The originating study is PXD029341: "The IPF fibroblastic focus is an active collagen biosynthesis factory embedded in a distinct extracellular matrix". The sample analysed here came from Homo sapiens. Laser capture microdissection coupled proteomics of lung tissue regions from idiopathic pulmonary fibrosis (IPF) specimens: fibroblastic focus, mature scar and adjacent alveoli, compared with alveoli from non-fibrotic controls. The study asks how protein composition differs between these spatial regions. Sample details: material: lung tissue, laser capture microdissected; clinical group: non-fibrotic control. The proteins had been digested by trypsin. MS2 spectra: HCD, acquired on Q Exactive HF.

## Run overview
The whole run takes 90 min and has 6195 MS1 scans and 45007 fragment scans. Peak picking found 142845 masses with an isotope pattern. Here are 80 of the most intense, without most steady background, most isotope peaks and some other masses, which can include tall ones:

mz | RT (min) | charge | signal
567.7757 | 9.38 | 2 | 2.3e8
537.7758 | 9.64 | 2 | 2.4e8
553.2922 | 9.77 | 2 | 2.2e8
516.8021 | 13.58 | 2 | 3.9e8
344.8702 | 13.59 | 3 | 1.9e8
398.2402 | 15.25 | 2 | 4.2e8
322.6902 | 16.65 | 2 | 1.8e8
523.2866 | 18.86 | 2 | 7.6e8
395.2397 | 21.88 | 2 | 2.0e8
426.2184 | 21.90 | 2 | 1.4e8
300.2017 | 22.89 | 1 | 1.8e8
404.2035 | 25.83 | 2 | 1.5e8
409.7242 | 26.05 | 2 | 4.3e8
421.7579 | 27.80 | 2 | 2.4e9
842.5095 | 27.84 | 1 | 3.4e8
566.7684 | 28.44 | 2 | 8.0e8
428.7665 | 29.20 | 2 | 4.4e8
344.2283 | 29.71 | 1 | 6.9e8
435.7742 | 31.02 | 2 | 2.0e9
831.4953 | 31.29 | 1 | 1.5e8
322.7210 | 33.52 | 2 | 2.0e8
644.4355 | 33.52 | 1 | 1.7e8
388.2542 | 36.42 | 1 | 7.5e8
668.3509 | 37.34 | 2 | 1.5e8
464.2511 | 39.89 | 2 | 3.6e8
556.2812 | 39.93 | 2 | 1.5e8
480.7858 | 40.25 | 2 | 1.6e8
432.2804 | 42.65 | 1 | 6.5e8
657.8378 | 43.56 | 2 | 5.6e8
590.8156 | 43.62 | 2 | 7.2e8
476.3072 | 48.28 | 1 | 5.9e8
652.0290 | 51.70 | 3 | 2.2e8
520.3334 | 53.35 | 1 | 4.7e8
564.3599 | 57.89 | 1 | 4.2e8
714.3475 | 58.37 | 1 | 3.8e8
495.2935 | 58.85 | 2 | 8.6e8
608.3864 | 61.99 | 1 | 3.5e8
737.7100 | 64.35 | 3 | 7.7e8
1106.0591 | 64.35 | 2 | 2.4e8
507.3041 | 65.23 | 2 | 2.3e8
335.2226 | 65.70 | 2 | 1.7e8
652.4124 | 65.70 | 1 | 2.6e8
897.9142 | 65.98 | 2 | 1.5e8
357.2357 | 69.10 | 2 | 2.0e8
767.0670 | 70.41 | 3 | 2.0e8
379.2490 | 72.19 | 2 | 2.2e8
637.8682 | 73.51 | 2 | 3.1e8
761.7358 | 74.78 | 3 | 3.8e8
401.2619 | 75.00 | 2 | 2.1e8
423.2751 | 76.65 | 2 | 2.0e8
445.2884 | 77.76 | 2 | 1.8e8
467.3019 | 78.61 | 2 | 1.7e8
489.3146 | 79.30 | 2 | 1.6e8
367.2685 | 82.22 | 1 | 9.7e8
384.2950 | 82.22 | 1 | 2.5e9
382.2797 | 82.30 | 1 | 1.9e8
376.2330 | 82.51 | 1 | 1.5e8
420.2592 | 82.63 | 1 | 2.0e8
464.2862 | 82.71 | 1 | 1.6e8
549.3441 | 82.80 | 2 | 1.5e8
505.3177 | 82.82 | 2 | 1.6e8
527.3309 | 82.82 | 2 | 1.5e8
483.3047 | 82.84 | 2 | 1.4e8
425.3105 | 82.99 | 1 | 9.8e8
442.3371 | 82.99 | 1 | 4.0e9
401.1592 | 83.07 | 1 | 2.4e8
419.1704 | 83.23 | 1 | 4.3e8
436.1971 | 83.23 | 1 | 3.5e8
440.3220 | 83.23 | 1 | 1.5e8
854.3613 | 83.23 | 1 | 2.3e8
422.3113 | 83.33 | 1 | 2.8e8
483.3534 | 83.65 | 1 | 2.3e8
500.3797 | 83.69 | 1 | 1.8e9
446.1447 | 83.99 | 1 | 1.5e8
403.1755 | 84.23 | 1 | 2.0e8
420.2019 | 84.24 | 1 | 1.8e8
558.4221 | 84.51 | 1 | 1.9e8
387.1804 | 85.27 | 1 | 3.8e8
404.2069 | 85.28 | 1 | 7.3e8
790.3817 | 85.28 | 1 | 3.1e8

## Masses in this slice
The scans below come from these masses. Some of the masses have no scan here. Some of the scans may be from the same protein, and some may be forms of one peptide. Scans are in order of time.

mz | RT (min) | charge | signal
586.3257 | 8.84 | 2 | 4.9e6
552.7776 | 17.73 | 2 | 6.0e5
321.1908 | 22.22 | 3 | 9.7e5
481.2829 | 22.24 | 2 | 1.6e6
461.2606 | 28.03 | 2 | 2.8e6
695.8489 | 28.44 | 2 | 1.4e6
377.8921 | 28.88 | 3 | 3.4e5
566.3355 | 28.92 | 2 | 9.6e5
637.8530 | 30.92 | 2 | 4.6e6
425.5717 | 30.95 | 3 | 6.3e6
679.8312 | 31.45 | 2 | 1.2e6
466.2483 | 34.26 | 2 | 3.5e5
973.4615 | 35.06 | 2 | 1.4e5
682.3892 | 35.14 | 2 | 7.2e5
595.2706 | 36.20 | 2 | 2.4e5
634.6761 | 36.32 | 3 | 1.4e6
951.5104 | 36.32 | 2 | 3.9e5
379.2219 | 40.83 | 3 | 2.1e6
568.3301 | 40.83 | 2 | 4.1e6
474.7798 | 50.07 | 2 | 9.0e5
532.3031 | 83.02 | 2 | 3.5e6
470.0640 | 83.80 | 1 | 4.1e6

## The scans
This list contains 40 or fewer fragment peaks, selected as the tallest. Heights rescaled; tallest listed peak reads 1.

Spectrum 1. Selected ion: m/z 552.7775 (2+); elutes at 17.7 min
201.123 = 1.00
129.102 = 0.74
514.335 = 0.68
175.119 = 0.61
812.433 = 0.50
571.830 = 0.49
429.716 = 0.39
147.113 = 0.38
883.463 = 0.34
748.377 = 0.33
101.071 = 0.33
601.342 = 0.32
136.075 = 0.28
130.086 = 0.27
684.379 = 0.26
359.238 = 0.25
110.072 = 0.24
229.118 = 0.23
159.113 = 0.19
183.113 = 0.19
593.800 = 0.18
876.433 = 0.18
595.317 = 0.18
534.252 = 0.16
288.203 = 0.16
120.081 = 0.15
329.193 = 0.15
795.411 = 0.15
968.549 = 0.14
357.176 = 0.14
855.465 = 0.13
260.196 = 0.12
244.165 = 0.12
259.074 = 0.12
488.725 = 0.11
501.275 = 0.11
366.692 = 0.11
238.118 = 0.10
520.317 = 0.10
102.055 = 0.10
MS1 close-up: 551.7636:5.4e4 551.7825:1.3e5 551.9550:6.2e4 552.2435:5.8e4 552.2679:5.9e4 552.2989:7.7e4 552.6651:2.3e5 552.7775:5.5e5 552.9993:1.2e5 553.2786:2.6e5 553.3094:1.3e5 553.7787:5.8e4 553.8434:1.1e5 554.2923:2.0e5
What each peak is: 175.119 y1; 288.203 y2; 359.238 y3; 601.342 y5; 748.377 y6; 876.433 y7; 229.118 b2; 357.176 b3; 684.379 y6-CH4SO; 812.433 y7-CH4SO; 201.123 a2; 101.071 Imm-Q
Candidate: DLQM(ox)NQALR (prob. 99%)
Source protein: TRAF3-interacting JNK-activating modulator (TRAF3IP3, Q9Y228)

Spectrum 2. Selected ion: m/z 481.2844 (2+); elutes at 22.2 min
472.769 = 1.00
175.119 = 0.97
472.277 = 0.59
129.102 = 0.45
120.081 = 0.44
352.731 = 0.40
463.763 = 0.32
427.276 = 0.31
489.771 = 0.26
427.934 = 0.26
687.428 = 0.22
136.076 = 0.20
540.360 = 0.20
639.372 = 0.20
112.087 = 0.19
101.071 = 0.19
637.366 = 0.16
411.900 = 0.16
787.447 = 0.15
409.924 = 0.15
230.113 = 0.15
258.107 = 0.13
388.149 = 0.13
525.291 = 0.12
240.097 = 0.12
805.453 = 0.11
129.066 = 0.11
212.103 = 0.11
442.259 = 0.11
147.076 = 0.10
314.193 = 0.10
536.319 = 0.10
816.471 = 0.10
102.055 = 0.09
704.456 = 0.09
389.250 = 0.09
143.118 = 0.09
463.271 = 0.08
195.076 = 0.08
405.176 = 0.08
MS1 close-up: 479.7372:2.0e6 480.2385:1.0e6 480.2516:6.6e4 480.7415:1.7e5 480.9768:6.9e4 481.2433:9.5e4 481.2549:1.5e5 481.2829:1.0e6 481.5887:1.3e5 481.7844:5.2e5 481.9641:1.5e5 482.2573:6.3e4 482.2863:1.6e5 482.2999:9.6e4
What each peak is: 175.119 y1; 704.456 y5; 352.731 y5^2; 258.107 b2; 405.176 b3; 787.447 b6; 314.193 y2-NH3; 427.276 y3-NH3; 540.360 y4-NH3; 687.428 y5-NH3; 816.471 y6-NH3; 240.097 b2-H2O; 388.149 b3-NH3; 101.071 a1; 230.113 a2; 472.277 parent-H2O^2; 472.769 parent-NH3^2; 102.055 Imm-E; 112.087 Imm-R-NH3; 120.081 Imm-F
Candidate: QEFLLRR (prob. 90%)
Source protein: Neutral alpha-glucosidase AB (GANAB, Q14697)

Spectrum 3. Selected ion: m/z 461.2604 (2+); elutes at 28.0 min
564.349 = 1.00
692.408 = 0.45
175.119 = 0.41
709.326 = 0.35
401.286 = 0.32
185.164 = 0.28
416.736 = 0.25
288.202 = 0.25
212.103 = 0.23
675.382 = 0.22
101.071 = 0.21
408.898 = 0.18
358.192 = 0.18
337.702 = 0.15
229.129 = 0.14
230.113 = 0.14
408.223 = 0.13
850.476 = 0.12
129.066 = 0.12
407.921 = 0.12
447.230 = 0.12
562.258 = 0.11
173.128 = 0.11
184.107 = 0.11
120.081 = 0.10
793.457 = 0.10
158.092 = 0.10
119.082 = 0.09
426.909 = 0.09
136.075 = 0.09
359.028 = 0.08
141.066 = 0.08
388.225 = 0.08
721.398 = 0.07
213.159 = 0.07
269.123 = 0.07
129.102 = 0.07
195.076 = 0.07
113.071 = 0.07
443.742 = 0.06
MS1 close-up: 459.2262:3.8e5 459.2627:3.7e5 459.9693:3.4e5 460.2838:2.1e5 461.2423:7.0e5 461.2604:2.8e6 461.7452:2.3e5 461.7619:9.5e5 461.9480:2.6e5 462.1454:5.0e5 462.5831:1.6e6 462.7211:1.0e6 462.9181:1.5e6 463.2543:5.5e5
What each peak is: 175.119 y1; 288.202 y2; 401.286 y3; 564.349 y4; 692.408 y5; 793.457 y6; 850.476 y7; 129.066 b2; 230.113 b3; 158.092 y1-NH3; 675.382 y5-NH3; 388.225 y6-H2O^2; 416.736 y7-H2O^2; 212.103 b3-H2O; 101.071 a2; 136.075 Imm-Y
Candidate: AGTQYLLR (prob. 99%)
Source protein: Serpin B9 (SERPINB9, P50453)

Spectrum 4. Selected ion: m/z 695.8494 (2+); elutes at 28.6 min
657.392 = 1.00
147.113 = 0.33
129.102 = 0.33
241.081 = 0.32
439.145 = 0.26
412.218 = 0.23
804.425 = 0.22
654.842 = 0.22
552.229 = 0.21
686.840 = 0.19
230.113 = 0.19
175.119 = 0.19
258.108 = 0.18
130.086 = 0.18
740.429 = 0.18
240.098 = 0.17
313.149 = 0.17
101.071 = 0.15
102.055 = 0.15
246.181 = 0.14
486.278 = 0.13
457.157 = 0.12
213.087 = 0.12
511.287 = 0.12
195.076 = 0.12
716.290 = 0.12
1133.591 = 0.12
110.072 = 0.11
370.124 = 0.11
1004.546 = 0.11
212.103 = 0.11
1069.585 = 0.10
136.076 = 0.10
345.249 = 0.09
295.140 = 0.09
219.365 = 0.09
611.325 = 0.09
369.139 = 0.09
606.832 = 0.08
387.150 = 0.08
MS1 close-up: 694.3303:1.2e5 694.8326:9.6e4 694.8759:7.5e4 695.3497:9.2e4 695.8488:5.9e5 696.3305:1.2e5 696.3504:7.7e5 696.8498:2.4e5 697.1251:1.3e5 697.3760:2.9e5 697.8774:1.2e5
What each peak is: 147.113 y1; 246.181 y2; 345.249 y3; 657.392 y6; 804.425 y7; 1004.546 y9; 1133.591 y10; 258.108 b2; 387.150 b3; 129.102 y1-H2O; 130.086 y1-NH3; 740.429 y7-CH4SO; 1069.585 y10-CH4SO; 240.098 b2-H2O; 241.081 b2-NH3; 369.139 b3-H2O; 370.124 b3-NH3; 457.157 b4-NH3; 716.290 b6-H2O; 101.071 a1; 230.113 a2; 686.840 parent-H2O^2; 295.140 PSQ-H2O internal; 313.149 PSQ internal; 412.218 PSQV internal; 511.287 PSQVV internal; 102.055 Imm-E
Candidate: QEESLM(ox)PSQVVK (prob. 99%)
Source protein: EH domain-containing protein 1 (EHD1, Q9H4M9)

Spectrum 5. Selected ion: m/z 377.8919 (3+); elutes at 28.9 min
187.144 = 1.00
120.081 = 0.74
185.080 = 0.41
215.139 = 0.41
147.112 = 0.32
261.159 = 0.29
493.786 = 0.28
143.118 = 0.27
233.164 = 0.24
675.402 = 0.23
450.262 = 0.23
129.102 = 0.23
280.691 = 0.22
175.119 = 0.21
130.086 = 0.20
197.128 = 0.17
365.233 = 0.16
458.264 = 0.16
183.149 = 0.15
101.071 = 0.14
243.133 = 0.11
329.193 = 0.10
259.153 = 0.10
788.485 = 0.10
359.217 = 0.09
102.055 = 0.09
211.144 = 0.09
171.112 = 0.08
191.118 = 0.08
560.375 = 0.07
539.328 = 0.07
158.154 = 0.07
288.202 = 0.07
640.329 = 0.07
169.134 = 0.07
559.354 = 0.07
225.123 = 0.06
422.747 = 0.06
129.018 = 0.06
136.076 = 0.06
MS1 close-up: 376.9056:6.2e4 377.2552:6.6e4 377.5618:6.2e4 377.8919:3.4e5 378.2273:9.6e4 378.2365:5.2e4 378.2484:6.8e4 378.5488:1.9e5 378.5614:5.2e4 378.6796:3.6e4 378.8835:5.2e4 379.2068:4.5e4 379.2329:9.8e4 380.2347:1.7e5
What each peak is: 147.112 y1; 560.375 y5; 280.691 y5^2; 675.402 y6; 788.485 y7; 215.139 b2; 129.102 y1-H2O; 130.086 y1-NH3; 450.262 y8-H2O^2; 197.128 b2-H2O; 187.144 a2; 102.055 Imm-E
Candidate: TIELDGK(me)TIK (prob. 85%)
Source protein: Ras-related protein Rab-1B (RAB1B, Q9H0U4) (or a close relative)

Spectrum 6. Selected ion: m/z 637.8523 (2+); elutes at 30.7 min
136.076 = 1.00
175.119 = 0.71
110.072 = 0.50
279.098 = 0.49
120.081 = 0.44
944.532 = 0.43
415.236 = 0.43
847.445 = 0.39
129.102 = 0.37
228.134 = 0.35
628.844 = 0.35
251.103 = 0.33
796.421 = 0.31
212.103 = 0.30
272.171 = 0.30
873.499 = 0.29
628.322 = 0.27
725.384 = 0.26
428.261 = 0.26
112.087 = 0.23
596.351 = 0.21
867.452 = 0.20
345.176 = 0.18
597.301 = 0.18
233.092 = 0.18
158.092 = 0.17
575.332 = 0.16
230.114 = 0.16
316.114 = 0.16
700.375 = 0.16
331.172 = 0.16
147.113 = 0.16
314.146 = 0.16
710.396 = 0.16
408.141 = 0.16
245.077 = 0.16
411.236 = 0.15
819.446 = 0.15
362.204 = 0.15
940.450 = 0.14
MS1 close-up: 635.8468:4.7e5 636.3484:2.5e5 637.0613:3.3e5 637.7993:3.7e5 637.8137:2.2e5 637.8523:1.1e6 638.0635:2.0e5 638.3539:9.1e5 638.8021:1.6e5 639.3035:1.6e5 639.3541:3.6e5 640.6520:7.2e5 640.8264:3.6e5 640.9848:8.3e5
What each peak is: 175.119 y1; 428.261 y4; 575.332 y5; 873.499 y8; 944.532 y9; 331.172 b3; 700.375 b7; 847.445 b8; 158.092 y1-NH3; 411.236 y4-NH3; 314.146 b3-NH3; 819.446 a8; 628.844 parent-H2O^2; 112.087 Imm-R-NH3; 120.081 Imm-F
Candidate: SSRAGLQFPVGR (prob. 90%)
Source protein: Histone H2A type 1-B/E (H2AC4, P04908) (or a close relative)

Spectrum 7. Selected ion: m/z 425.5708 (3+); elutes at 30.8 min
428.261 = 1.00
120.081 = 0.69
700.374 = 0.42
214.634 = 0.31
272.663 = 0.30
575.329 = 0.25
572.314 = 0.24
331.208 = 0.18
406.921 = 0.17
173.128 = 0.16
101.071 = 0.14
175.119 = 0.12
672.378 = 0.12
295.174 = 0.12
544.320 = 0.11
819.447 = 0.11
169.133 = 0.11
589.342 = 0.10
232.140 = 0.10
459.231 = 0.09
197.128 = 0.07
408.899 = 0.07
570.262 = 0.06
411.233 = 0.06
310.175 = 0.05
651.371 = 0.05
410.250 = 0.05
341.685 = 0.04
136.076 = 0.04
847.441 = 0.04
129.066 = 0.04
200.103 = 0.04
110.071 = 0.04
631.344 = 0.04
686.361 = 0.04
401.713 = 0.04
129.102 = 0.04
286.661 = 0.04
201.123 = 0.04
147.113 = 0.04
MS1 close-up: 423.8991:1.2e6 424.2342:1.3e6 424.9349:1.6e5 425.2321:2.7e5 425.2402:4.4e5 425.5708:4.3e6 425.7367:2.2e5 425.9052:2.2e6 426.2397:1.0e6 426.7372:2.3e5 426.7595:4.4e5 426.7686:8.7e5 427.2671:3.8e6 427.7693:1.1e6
Same neutral mass as scan 6, in a different charge state and at about the same time. The peaks in common include scan 6's b7, b8, y1, y4 and y5.
What each peak is: 175.119 y1; 232.140 y2; 331.208 y3; 428.261 y4; 214.634 y4^2; 575.329 y5; 459.231 b5; 572.314 b6; 286.661 b6^2; 700.374 b7; 847.441 b8; 410.250 y4-H2O; 411.233 y4-NH3; 686.361 y6-NH3; 341.685 b7-H2O^2; 544.320 a6; 672.378 a7; 819.447 a8; 129.066 AG internal; 169.133 PV-CO internal; 197.128 PV internal; 101.071 Imm-Q; 120.081 Imm-F
Candidate: SSRAGLQFPVGR (prob. 99%)
Source protein: Histone H2A type 1-B/E (H2AC4, P04908) (or a close relative)

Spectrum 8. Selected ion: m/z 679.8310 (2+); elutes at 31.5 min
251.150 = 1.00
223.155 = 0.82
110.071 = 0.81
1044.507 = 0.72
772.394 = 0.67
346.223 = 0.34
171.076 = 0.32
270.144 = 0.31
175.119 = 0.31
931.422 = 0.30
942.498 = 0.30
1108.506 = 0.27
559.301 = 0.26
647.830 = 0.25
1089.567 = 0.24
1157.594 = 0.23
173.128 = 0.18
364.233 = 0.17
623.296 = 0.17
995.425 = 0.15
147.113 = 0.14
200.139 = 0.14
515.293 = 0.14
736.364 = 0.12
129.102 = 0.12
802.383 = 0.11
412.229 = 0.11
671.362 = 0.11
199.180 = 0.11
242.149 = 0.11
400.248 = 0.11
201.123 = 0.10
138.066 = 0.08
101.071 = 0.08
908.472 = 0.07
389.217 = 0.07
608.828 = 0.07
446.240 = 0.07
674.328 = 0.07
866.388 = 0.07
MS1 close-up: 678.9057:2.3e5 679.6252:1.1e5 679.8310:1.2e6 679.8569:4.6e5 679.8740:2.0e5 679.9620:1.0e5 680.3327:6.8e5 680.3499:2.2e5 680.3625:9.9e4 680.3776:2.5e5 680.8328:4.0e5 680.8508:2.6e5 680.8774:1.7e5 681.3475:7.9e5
What each peak is: 175.119 y1; 623.296 y5; 866.388 y7; 995.425 y8; 1108.506 y9; 251.150 b2; 364.233 b3; 736.364 b6; 412.229 y4-CH4SO; 559.301 y5-CH4SO; 674.328 y6-CH4SO; 802.383 y7-CH4SO; 931.422 y8-CH4SO; 1044.507 y9-CH4SO; 1157.594 y10-CH4SO; 346.223 b3-H2O; 223.155 a2; 647.830 parent-CH4SO^2; 101.071 Imm-Q; 110.071 Imm-H
Candidate: HLIEQDFPGM(ox)R (prob. 99%)
Source protein: EH domain-containing protein 1 (EHD1, Q9H4M9)

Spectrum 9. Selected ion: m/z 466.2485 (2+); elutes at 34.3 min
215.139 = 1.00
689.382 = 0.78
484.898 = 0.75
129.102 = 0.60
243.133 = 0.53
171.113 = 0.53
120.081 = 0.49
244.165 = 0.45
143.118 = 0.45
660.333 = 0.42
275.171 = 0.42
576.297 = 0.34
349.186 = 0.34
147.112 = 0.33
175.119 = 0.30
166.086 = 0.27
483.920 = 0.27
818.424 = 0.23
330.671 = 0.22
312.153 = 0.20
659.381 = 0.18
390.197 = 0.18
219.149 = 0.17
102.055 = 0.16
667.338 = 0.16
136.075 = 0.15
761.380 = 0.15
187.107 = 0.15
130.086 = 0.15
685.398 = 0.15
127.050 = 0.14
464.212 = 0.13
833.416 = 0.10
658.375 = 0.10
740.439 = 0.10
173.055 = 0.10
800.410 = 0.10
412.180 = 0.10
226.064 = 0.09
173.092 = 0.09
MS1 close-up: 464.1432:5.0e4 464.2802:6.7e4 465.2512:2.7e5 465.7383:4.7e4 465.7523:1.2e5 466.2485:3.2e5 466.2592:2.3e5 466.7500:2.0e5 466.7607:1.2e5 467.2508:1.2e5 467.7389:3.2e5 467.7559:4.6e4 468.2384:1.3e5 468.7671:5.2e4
What each peak is: 147.112 y1; 349.186 y2; 464.212 y3; 660.333 y5; 330.671 y5^2; 761.380 y6; 171.113 b2; 129.102 y1-H2O; 130.086 y1-NH3; 143.118 a2; 244.165 a3; 312.153 PVD internal
Candidate: VATPVDW(ox)K (prob. 90%)
Source protein: Peroxiredoxin-6 (PRDX6, P30041)

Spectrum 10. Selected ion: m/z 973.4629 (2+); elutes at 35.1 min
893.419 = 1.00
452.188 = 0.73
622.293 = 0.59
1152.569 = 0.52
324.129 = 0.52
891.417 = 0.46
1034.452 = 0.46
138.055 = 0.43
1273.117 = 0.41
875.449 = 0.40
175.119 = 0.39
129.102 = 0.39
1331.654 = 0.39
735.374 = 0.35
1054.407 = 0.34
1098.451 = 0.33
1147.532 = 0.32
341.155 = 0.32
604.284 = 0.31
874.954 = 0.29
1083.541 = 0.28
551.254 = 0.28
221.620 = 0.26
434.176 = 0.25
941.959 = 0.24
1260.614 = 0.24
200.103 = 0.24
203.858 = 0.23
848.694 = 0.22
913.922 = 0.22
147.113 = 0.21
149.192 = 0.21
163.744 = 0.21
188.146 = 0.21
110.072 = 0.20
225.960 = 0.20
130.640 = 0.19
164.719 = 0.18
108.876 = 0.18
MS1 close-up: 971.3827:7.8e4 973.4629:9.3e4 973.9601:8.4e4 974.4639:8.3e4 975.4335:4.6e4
What each peak is: 175.119 y1; 1098.451 y9; 324.129 b3; 452.188 b4; 551.254 b5; 622.293 b6; 735.374 b7; 1034.452 y9-CH4SO; 1147.532 y10-CH4SO; 1260.614 y11-CH4SO; 1331.654 y12-CH4SO; 434.176 b4-H2O; 604.284 b6-H2O; 110.072 Imm-H
Candidate: EGHQVALLSGEM(ox)M(ox)VEQR (prob. 90%)
Source protein: ATP-dependent RNA helicase DDX19A (DDX19A, Q9NUU7) (or a close relative)

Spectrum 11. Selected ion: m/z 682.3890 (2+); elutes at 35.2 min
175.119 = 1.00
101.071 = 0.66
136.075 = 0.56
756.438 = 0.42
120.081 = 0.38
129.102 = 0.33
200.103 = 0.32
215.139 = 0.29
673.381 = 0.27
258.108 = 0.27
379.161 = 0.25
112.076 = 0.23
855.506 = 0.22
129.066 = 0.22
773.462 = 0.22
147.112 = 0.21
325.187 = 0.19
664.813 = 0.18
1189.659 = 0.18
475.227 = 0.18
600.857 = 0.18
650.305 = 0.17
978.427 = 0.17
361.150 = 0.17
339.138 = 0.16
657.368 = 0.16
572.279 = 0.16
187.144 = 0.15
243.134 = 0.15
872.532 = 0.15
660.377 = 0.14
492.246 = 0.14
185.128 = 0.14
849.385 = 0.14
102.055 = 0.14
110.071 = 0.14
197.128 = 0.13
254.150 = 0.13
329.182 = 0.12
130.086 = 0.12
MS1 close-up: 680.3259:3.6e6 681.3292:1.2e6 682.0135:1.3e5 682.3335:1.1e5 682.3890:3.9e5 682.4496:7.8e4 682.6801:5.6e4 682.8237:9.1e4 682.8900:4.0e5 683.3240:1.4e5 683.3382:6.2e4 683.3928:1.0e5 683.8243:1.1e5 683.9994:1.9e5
What each peak is: 175.119 y1; 773.462 y6; 872.532 y7; 600.857 y10^2; 379.161 b3; 492.246 b4; 1189.659 b10; 657.368 y5-NH3; 756.438 y6-NH3; 855.506 y7-NH3; 361.150 b3-H2O; 673.381 parent-H2O^2; 187.144 TI-CO internal; 197.128 TI-H2O internal; 215.139 TI internal; 329.182 SQL internal; 101.071 Imm-Q; 102.055 Imm-E; 136.075 Imm-Y
Candidate: YSQLVVETIRR (prob. 99%)
Source protein: Histone H1.10 (H1-10, Q92522)

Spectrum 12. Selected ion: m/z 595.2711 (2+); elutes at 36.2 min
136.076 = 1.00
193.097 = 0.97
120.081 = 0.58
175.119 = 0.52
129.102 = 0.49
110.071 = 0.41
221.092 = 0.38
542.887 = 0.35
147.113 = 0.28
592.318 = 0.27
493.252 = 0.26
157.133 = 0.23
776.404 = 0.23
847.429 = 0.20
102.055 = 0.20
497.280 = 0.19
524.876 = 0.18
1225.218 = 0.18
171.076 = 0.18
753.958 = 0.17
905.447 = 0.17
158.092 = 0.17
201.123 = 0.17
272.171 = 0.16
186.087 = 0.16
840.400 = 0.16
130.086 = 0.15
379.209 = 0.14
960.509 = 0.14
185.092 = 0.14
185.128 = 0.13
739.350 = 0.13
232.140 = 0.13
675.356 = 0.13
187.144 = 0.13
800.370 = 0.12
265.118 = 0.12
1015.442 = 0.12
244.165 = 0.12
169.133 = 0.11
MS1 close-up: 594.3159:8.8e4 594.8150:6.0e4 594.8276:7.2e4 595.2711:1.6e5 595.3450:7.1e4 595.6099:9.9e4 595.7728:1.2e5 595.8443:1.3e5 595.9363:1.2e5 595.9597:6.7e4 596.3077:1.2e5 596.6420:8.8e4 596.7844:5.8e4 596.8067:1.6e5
What each peak is: 175.119 y1; 232.140 y2; 379.209 y3; 493.252 y4; 592.318 y5; 739.350 y6; 840.400 y7; 221.092 b2; 158.092 y1-NH3; 675.356 y6-CH4SO; 776.404 y7-CH4SO; 905.447 y8-CH4SO; 193.097 a2; 102.055 Imm-E; 120.081 Imm-F; 136.076 Imm-Y
Candidate: GYETM(ox)VNFGR (prob. 99%)
Source protein: Receptor expression-enhancing protein 3 (REEP3, Q6NUK4)

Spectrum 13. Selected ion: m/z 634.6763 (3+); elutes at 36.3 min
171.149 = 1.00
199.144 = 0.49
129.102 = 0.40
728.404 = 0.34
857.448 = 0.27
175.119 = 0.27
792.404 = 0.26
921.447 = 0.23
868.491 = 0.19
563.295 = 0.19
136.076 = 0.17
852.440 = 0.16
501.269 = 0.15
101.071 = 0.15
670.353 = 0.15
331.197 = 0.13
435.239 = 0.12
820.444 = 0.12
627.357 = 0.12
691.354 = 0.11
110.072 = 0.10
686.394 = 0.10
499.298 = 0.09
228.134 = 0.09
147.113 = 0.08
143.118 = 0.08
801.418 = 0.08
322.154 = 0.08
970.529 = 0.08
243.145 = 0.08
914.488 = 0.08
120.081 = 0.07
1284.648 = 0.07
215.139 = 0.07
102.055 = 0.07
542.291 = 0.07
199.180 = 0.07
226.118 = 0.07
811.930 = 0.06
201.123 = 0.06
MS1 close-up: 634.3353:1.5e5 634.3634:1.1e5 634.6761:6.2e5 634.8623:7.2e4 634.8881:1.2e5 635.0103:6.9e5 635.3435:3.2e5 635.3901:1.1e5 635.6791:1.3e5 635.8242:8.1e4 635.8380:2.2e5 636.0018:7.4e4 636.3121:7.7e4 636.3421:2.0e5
What each peak is: 175.119 y1; 322.154 y2; 435.239 y3; 563.295 y4; 691.354 y5; 792.404 y6; 921.447 y7; 852.440 y14^2; 199.144 b2; 868.491 b8; 499.298 y4-CH4SO; 627.357 y5-CH4SO; 728.404 y6-CH4SO; 857.448 y7-CH4SO; 970.529 y8-CH4SO; 1284.648 y11-CH4SO; 820.444 y14-CH4SO^2; 171.149 a2; 228.134 LN internal; 243.145 NK internal; 101.071 Imm-Q; 102.055 Imm-E
Candidate: VVLNKADQIETQQLM(ox)R (prob. 99%)
Source protein: EH domain-containing protein 1 (EHD1, Q9H4M9) (or a close relative)

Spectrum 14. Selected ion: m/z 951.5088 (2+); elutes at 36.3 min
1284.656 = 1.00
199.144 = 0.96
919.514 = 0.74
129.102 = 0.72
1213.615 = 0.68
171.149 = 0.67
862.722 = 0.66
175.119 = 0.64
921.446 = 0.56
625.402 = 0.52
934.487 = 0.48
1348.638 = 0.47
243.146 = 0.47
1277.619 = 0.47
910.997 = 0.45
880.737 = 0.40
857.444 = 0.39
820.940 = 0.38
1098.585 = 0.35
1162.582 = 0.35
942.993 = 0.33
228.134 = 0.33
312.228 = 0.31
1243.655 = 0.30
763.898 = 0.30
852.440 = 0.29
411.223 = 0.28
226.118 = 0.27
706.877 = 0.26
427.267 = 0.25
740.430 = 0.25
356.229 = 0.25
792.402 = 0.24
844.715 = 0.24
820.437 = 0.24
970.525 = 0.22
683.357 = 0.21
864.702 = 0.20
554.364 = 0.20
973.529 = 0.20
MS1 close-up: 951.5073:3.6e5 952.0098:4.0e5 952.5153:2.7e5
Same neutral mass as scan 13, in a different charge state and at about the same time. Recurring here: scan 13's b2, y1, y6, y7 and y14^2.
What each peak is: 175.119 y1; 792.402 y6; 921.446 y7; 1162.582 y9; 1277.619 y10; 852.440 y14^2; 199.144 b2; 312.228 b3; 554.364 b5; 625.402 b6; 740.430 b7; 857.444 y7-CH4SO; 970.525 y8-CH4SO; 1098.585 y9-CH4SO; 1213.615 y10-CH4SO; 1284.656 y11-CH4SO; 820.437 y14-CH4SO^2; 171.149 a2; 919.514 parent-CH4SO^2; 942.993 parent-NH3^2; 356.229 LNK internal; 427.267 LNKA internal; 820.940 y14-CH4SO^2 M+1
Candidate: VVLNKADQIETQQLM(ox)R (prob. 99%)
Source protein: EH domain-containing protein 1 (EHD1, Q9H4M9) (or a close relative)

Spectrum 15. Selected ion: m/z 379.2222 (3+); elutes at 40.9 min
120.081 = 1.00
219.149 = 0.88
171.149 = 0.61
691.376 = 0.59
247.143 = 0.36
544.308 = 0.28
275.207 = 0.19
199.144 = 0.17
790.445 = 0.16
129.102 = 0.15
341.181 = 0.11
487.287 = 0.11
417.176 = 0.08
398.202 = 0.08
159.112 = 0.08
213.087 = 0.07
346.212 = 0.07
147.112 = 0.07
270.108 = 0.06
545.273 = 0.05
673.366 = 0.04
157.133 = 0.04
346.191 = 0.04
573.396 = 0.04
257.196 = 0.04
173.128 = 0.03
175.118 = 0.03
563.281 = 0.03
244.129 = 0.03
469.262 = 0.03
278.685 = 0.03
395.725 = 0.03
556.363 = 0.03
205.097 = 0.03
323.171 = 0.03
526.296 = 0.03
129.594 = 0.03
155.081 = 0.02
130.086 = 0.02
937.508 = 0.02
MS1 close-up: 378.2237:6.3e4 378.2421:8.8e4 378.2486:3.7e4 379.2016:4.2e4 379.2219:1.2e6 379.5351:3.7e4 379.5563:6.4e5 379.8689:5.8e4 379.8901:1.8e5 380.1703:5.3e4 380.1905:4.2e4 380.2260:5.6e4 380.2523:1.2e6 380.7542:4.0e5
What each peak is: 147.112 y1; 275.207 y2; 487.287 y4; 544.308 y5; 691.376 y6; 346.191 y6^2; 790.445 y7; 395.725 y7^2; 937.508 y8; 469.262 y8^2; 199.144 b2; 346.212 b3; 129.102 y1-H2O; 130.086 y1-NH3; 257.196 y2-H2O; 129.594 y2-NH3^2; 526.296 y5-H2O; 673.366 y6-H2O; 171.149 a2; 155.081 GP internal; 205.097 FG internal; 213.087 PD internal; 219.149 VF-CO internal; 244.129 DK internal; 247.143 VF internal; 270.108 GPD internal; 341.181 PDK internal; 398.202 GPDK internal; 417.176 FGPD internal; 120.081 Imm-F
Candidate: VVFVFGPDKK (prob. 99%)
Source protein: Peroxiredoxin-6 (PRDX6, P30041)

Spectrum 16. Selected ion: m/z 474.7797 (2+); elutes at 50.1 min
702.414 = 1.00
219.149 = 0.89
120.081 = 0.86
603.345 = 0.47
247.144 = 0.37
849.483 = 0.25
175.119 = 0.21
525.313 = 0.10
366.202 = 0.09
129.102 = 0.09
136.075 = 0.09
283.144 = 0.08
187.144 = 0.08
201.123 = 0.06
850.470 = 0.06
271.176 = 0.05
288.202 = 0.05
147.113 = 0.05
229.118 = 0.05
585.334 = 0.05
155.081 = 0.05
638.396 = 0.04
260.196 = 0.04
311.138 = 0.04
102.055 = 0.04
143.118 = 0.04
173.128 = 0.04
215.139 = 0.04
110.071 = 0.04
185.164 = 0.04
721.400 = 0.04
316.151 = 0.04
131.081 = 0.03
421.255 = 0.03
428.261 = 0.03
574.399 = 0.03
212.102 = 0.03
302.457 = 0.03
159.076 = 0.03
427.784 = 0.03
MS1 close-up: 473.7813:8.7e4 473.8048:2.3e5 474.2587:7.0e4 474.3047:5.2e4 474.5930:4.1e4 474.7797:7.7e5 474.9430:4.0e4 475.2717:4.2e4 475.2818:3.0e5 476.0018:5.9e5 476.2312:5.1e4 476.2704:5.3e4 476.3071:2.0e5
What each peak is: 175.119 y1; 288.202 y2; 603.345 y5; 702.414 y6; 849.483 y7; 247.144 b2; 271.176 y2-NH3; 585.334 y5-H2O; 219.149 a2; 201.123 VE-CO internal; 229.118 VE internal; 316.151 VES internal; 102.055 Imm-E; 120.081 Imm-F
Candidate: VFVESVLR (prob. 99%)
Source protein: V-type proton ATPase subunit C 1 (ATP6V1C1, P21283) (or a close relative)

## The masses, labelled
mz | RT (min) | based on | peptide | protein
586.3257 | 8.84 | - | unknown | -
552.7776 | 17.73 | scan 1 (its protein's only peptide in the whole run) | DLQM(ox)NQALR | TRAF3IP3 (rests on one peptide)
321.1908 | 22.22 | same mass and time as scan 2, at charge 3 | QEFLLRR | GANAB
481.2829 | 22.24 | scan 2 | QEFLLRR | GANAB
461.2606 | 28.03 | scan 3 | AGTQYLLR | SERPINB9
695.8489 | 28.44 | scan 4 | QEESLM(ox)PSQVVK | EHD1
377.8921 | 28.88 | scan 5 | TIELDGK(me)TIK | RAB1B (or a close relative)
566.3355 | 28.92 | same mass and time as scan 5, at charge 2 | TIELDGK(me)TIK | RAB1B (or a close relative)
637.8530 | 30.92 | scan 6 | SSRAGLQFPVGR | H2AC4 (or a close relative)
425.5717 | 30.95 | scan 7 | SSRAGLQFPVGR | H2AC4 (or a close relative)
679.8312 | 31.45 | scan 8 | HLIEQDFPGM(ox)R | EHD1
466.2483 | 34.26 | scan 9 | VATPVDW(ox)K | PRDX6
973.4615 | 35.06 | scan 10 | EGHQVALLSGEM(ox)M(ox)VEQR | DDX19A (or a close relative)
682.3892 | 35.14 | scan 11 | YSQLVVETIRR | H1-10
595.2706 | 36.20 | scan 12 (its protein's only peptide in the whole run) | GYETM(ox)VNFGR | REEP3 (rests on one peptide)
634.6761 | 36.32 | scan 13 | VVLNKADQIETQQLM(ox)R | EHD1 (or a close relative)
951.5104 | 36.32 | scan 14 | VVLNKADQIETQQLM(ox)R | EHD1 (or a close relative)
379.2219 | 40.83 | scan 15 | VVFVFGPDKK | PRDX6
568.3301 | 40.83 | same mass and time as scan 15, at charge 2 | VVFVFGPDKK | PRDX6
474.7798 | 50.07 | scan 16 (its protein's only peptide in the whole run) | VFVESVLR | ATP6V1C1 (or a close relative) (rests on one peptide)
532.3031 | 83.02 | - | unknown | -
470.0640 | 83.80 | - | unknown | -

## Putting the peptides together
- Scans 4, 8, 13 and 14: 3 peptides of EH domain-containing protein 1 (EHD1, Q9H4M9). These scans cover residues 77-87, 216-231 and 399-410 of its 534 residues. 1 of the peptides could also come from a close relative.
- Scans 9 and 15: 2 peptides of Peroxiredoxin-6 (PRDX6, P30041). These scans cover residues 133-142 and 175-182 of its 224 residues.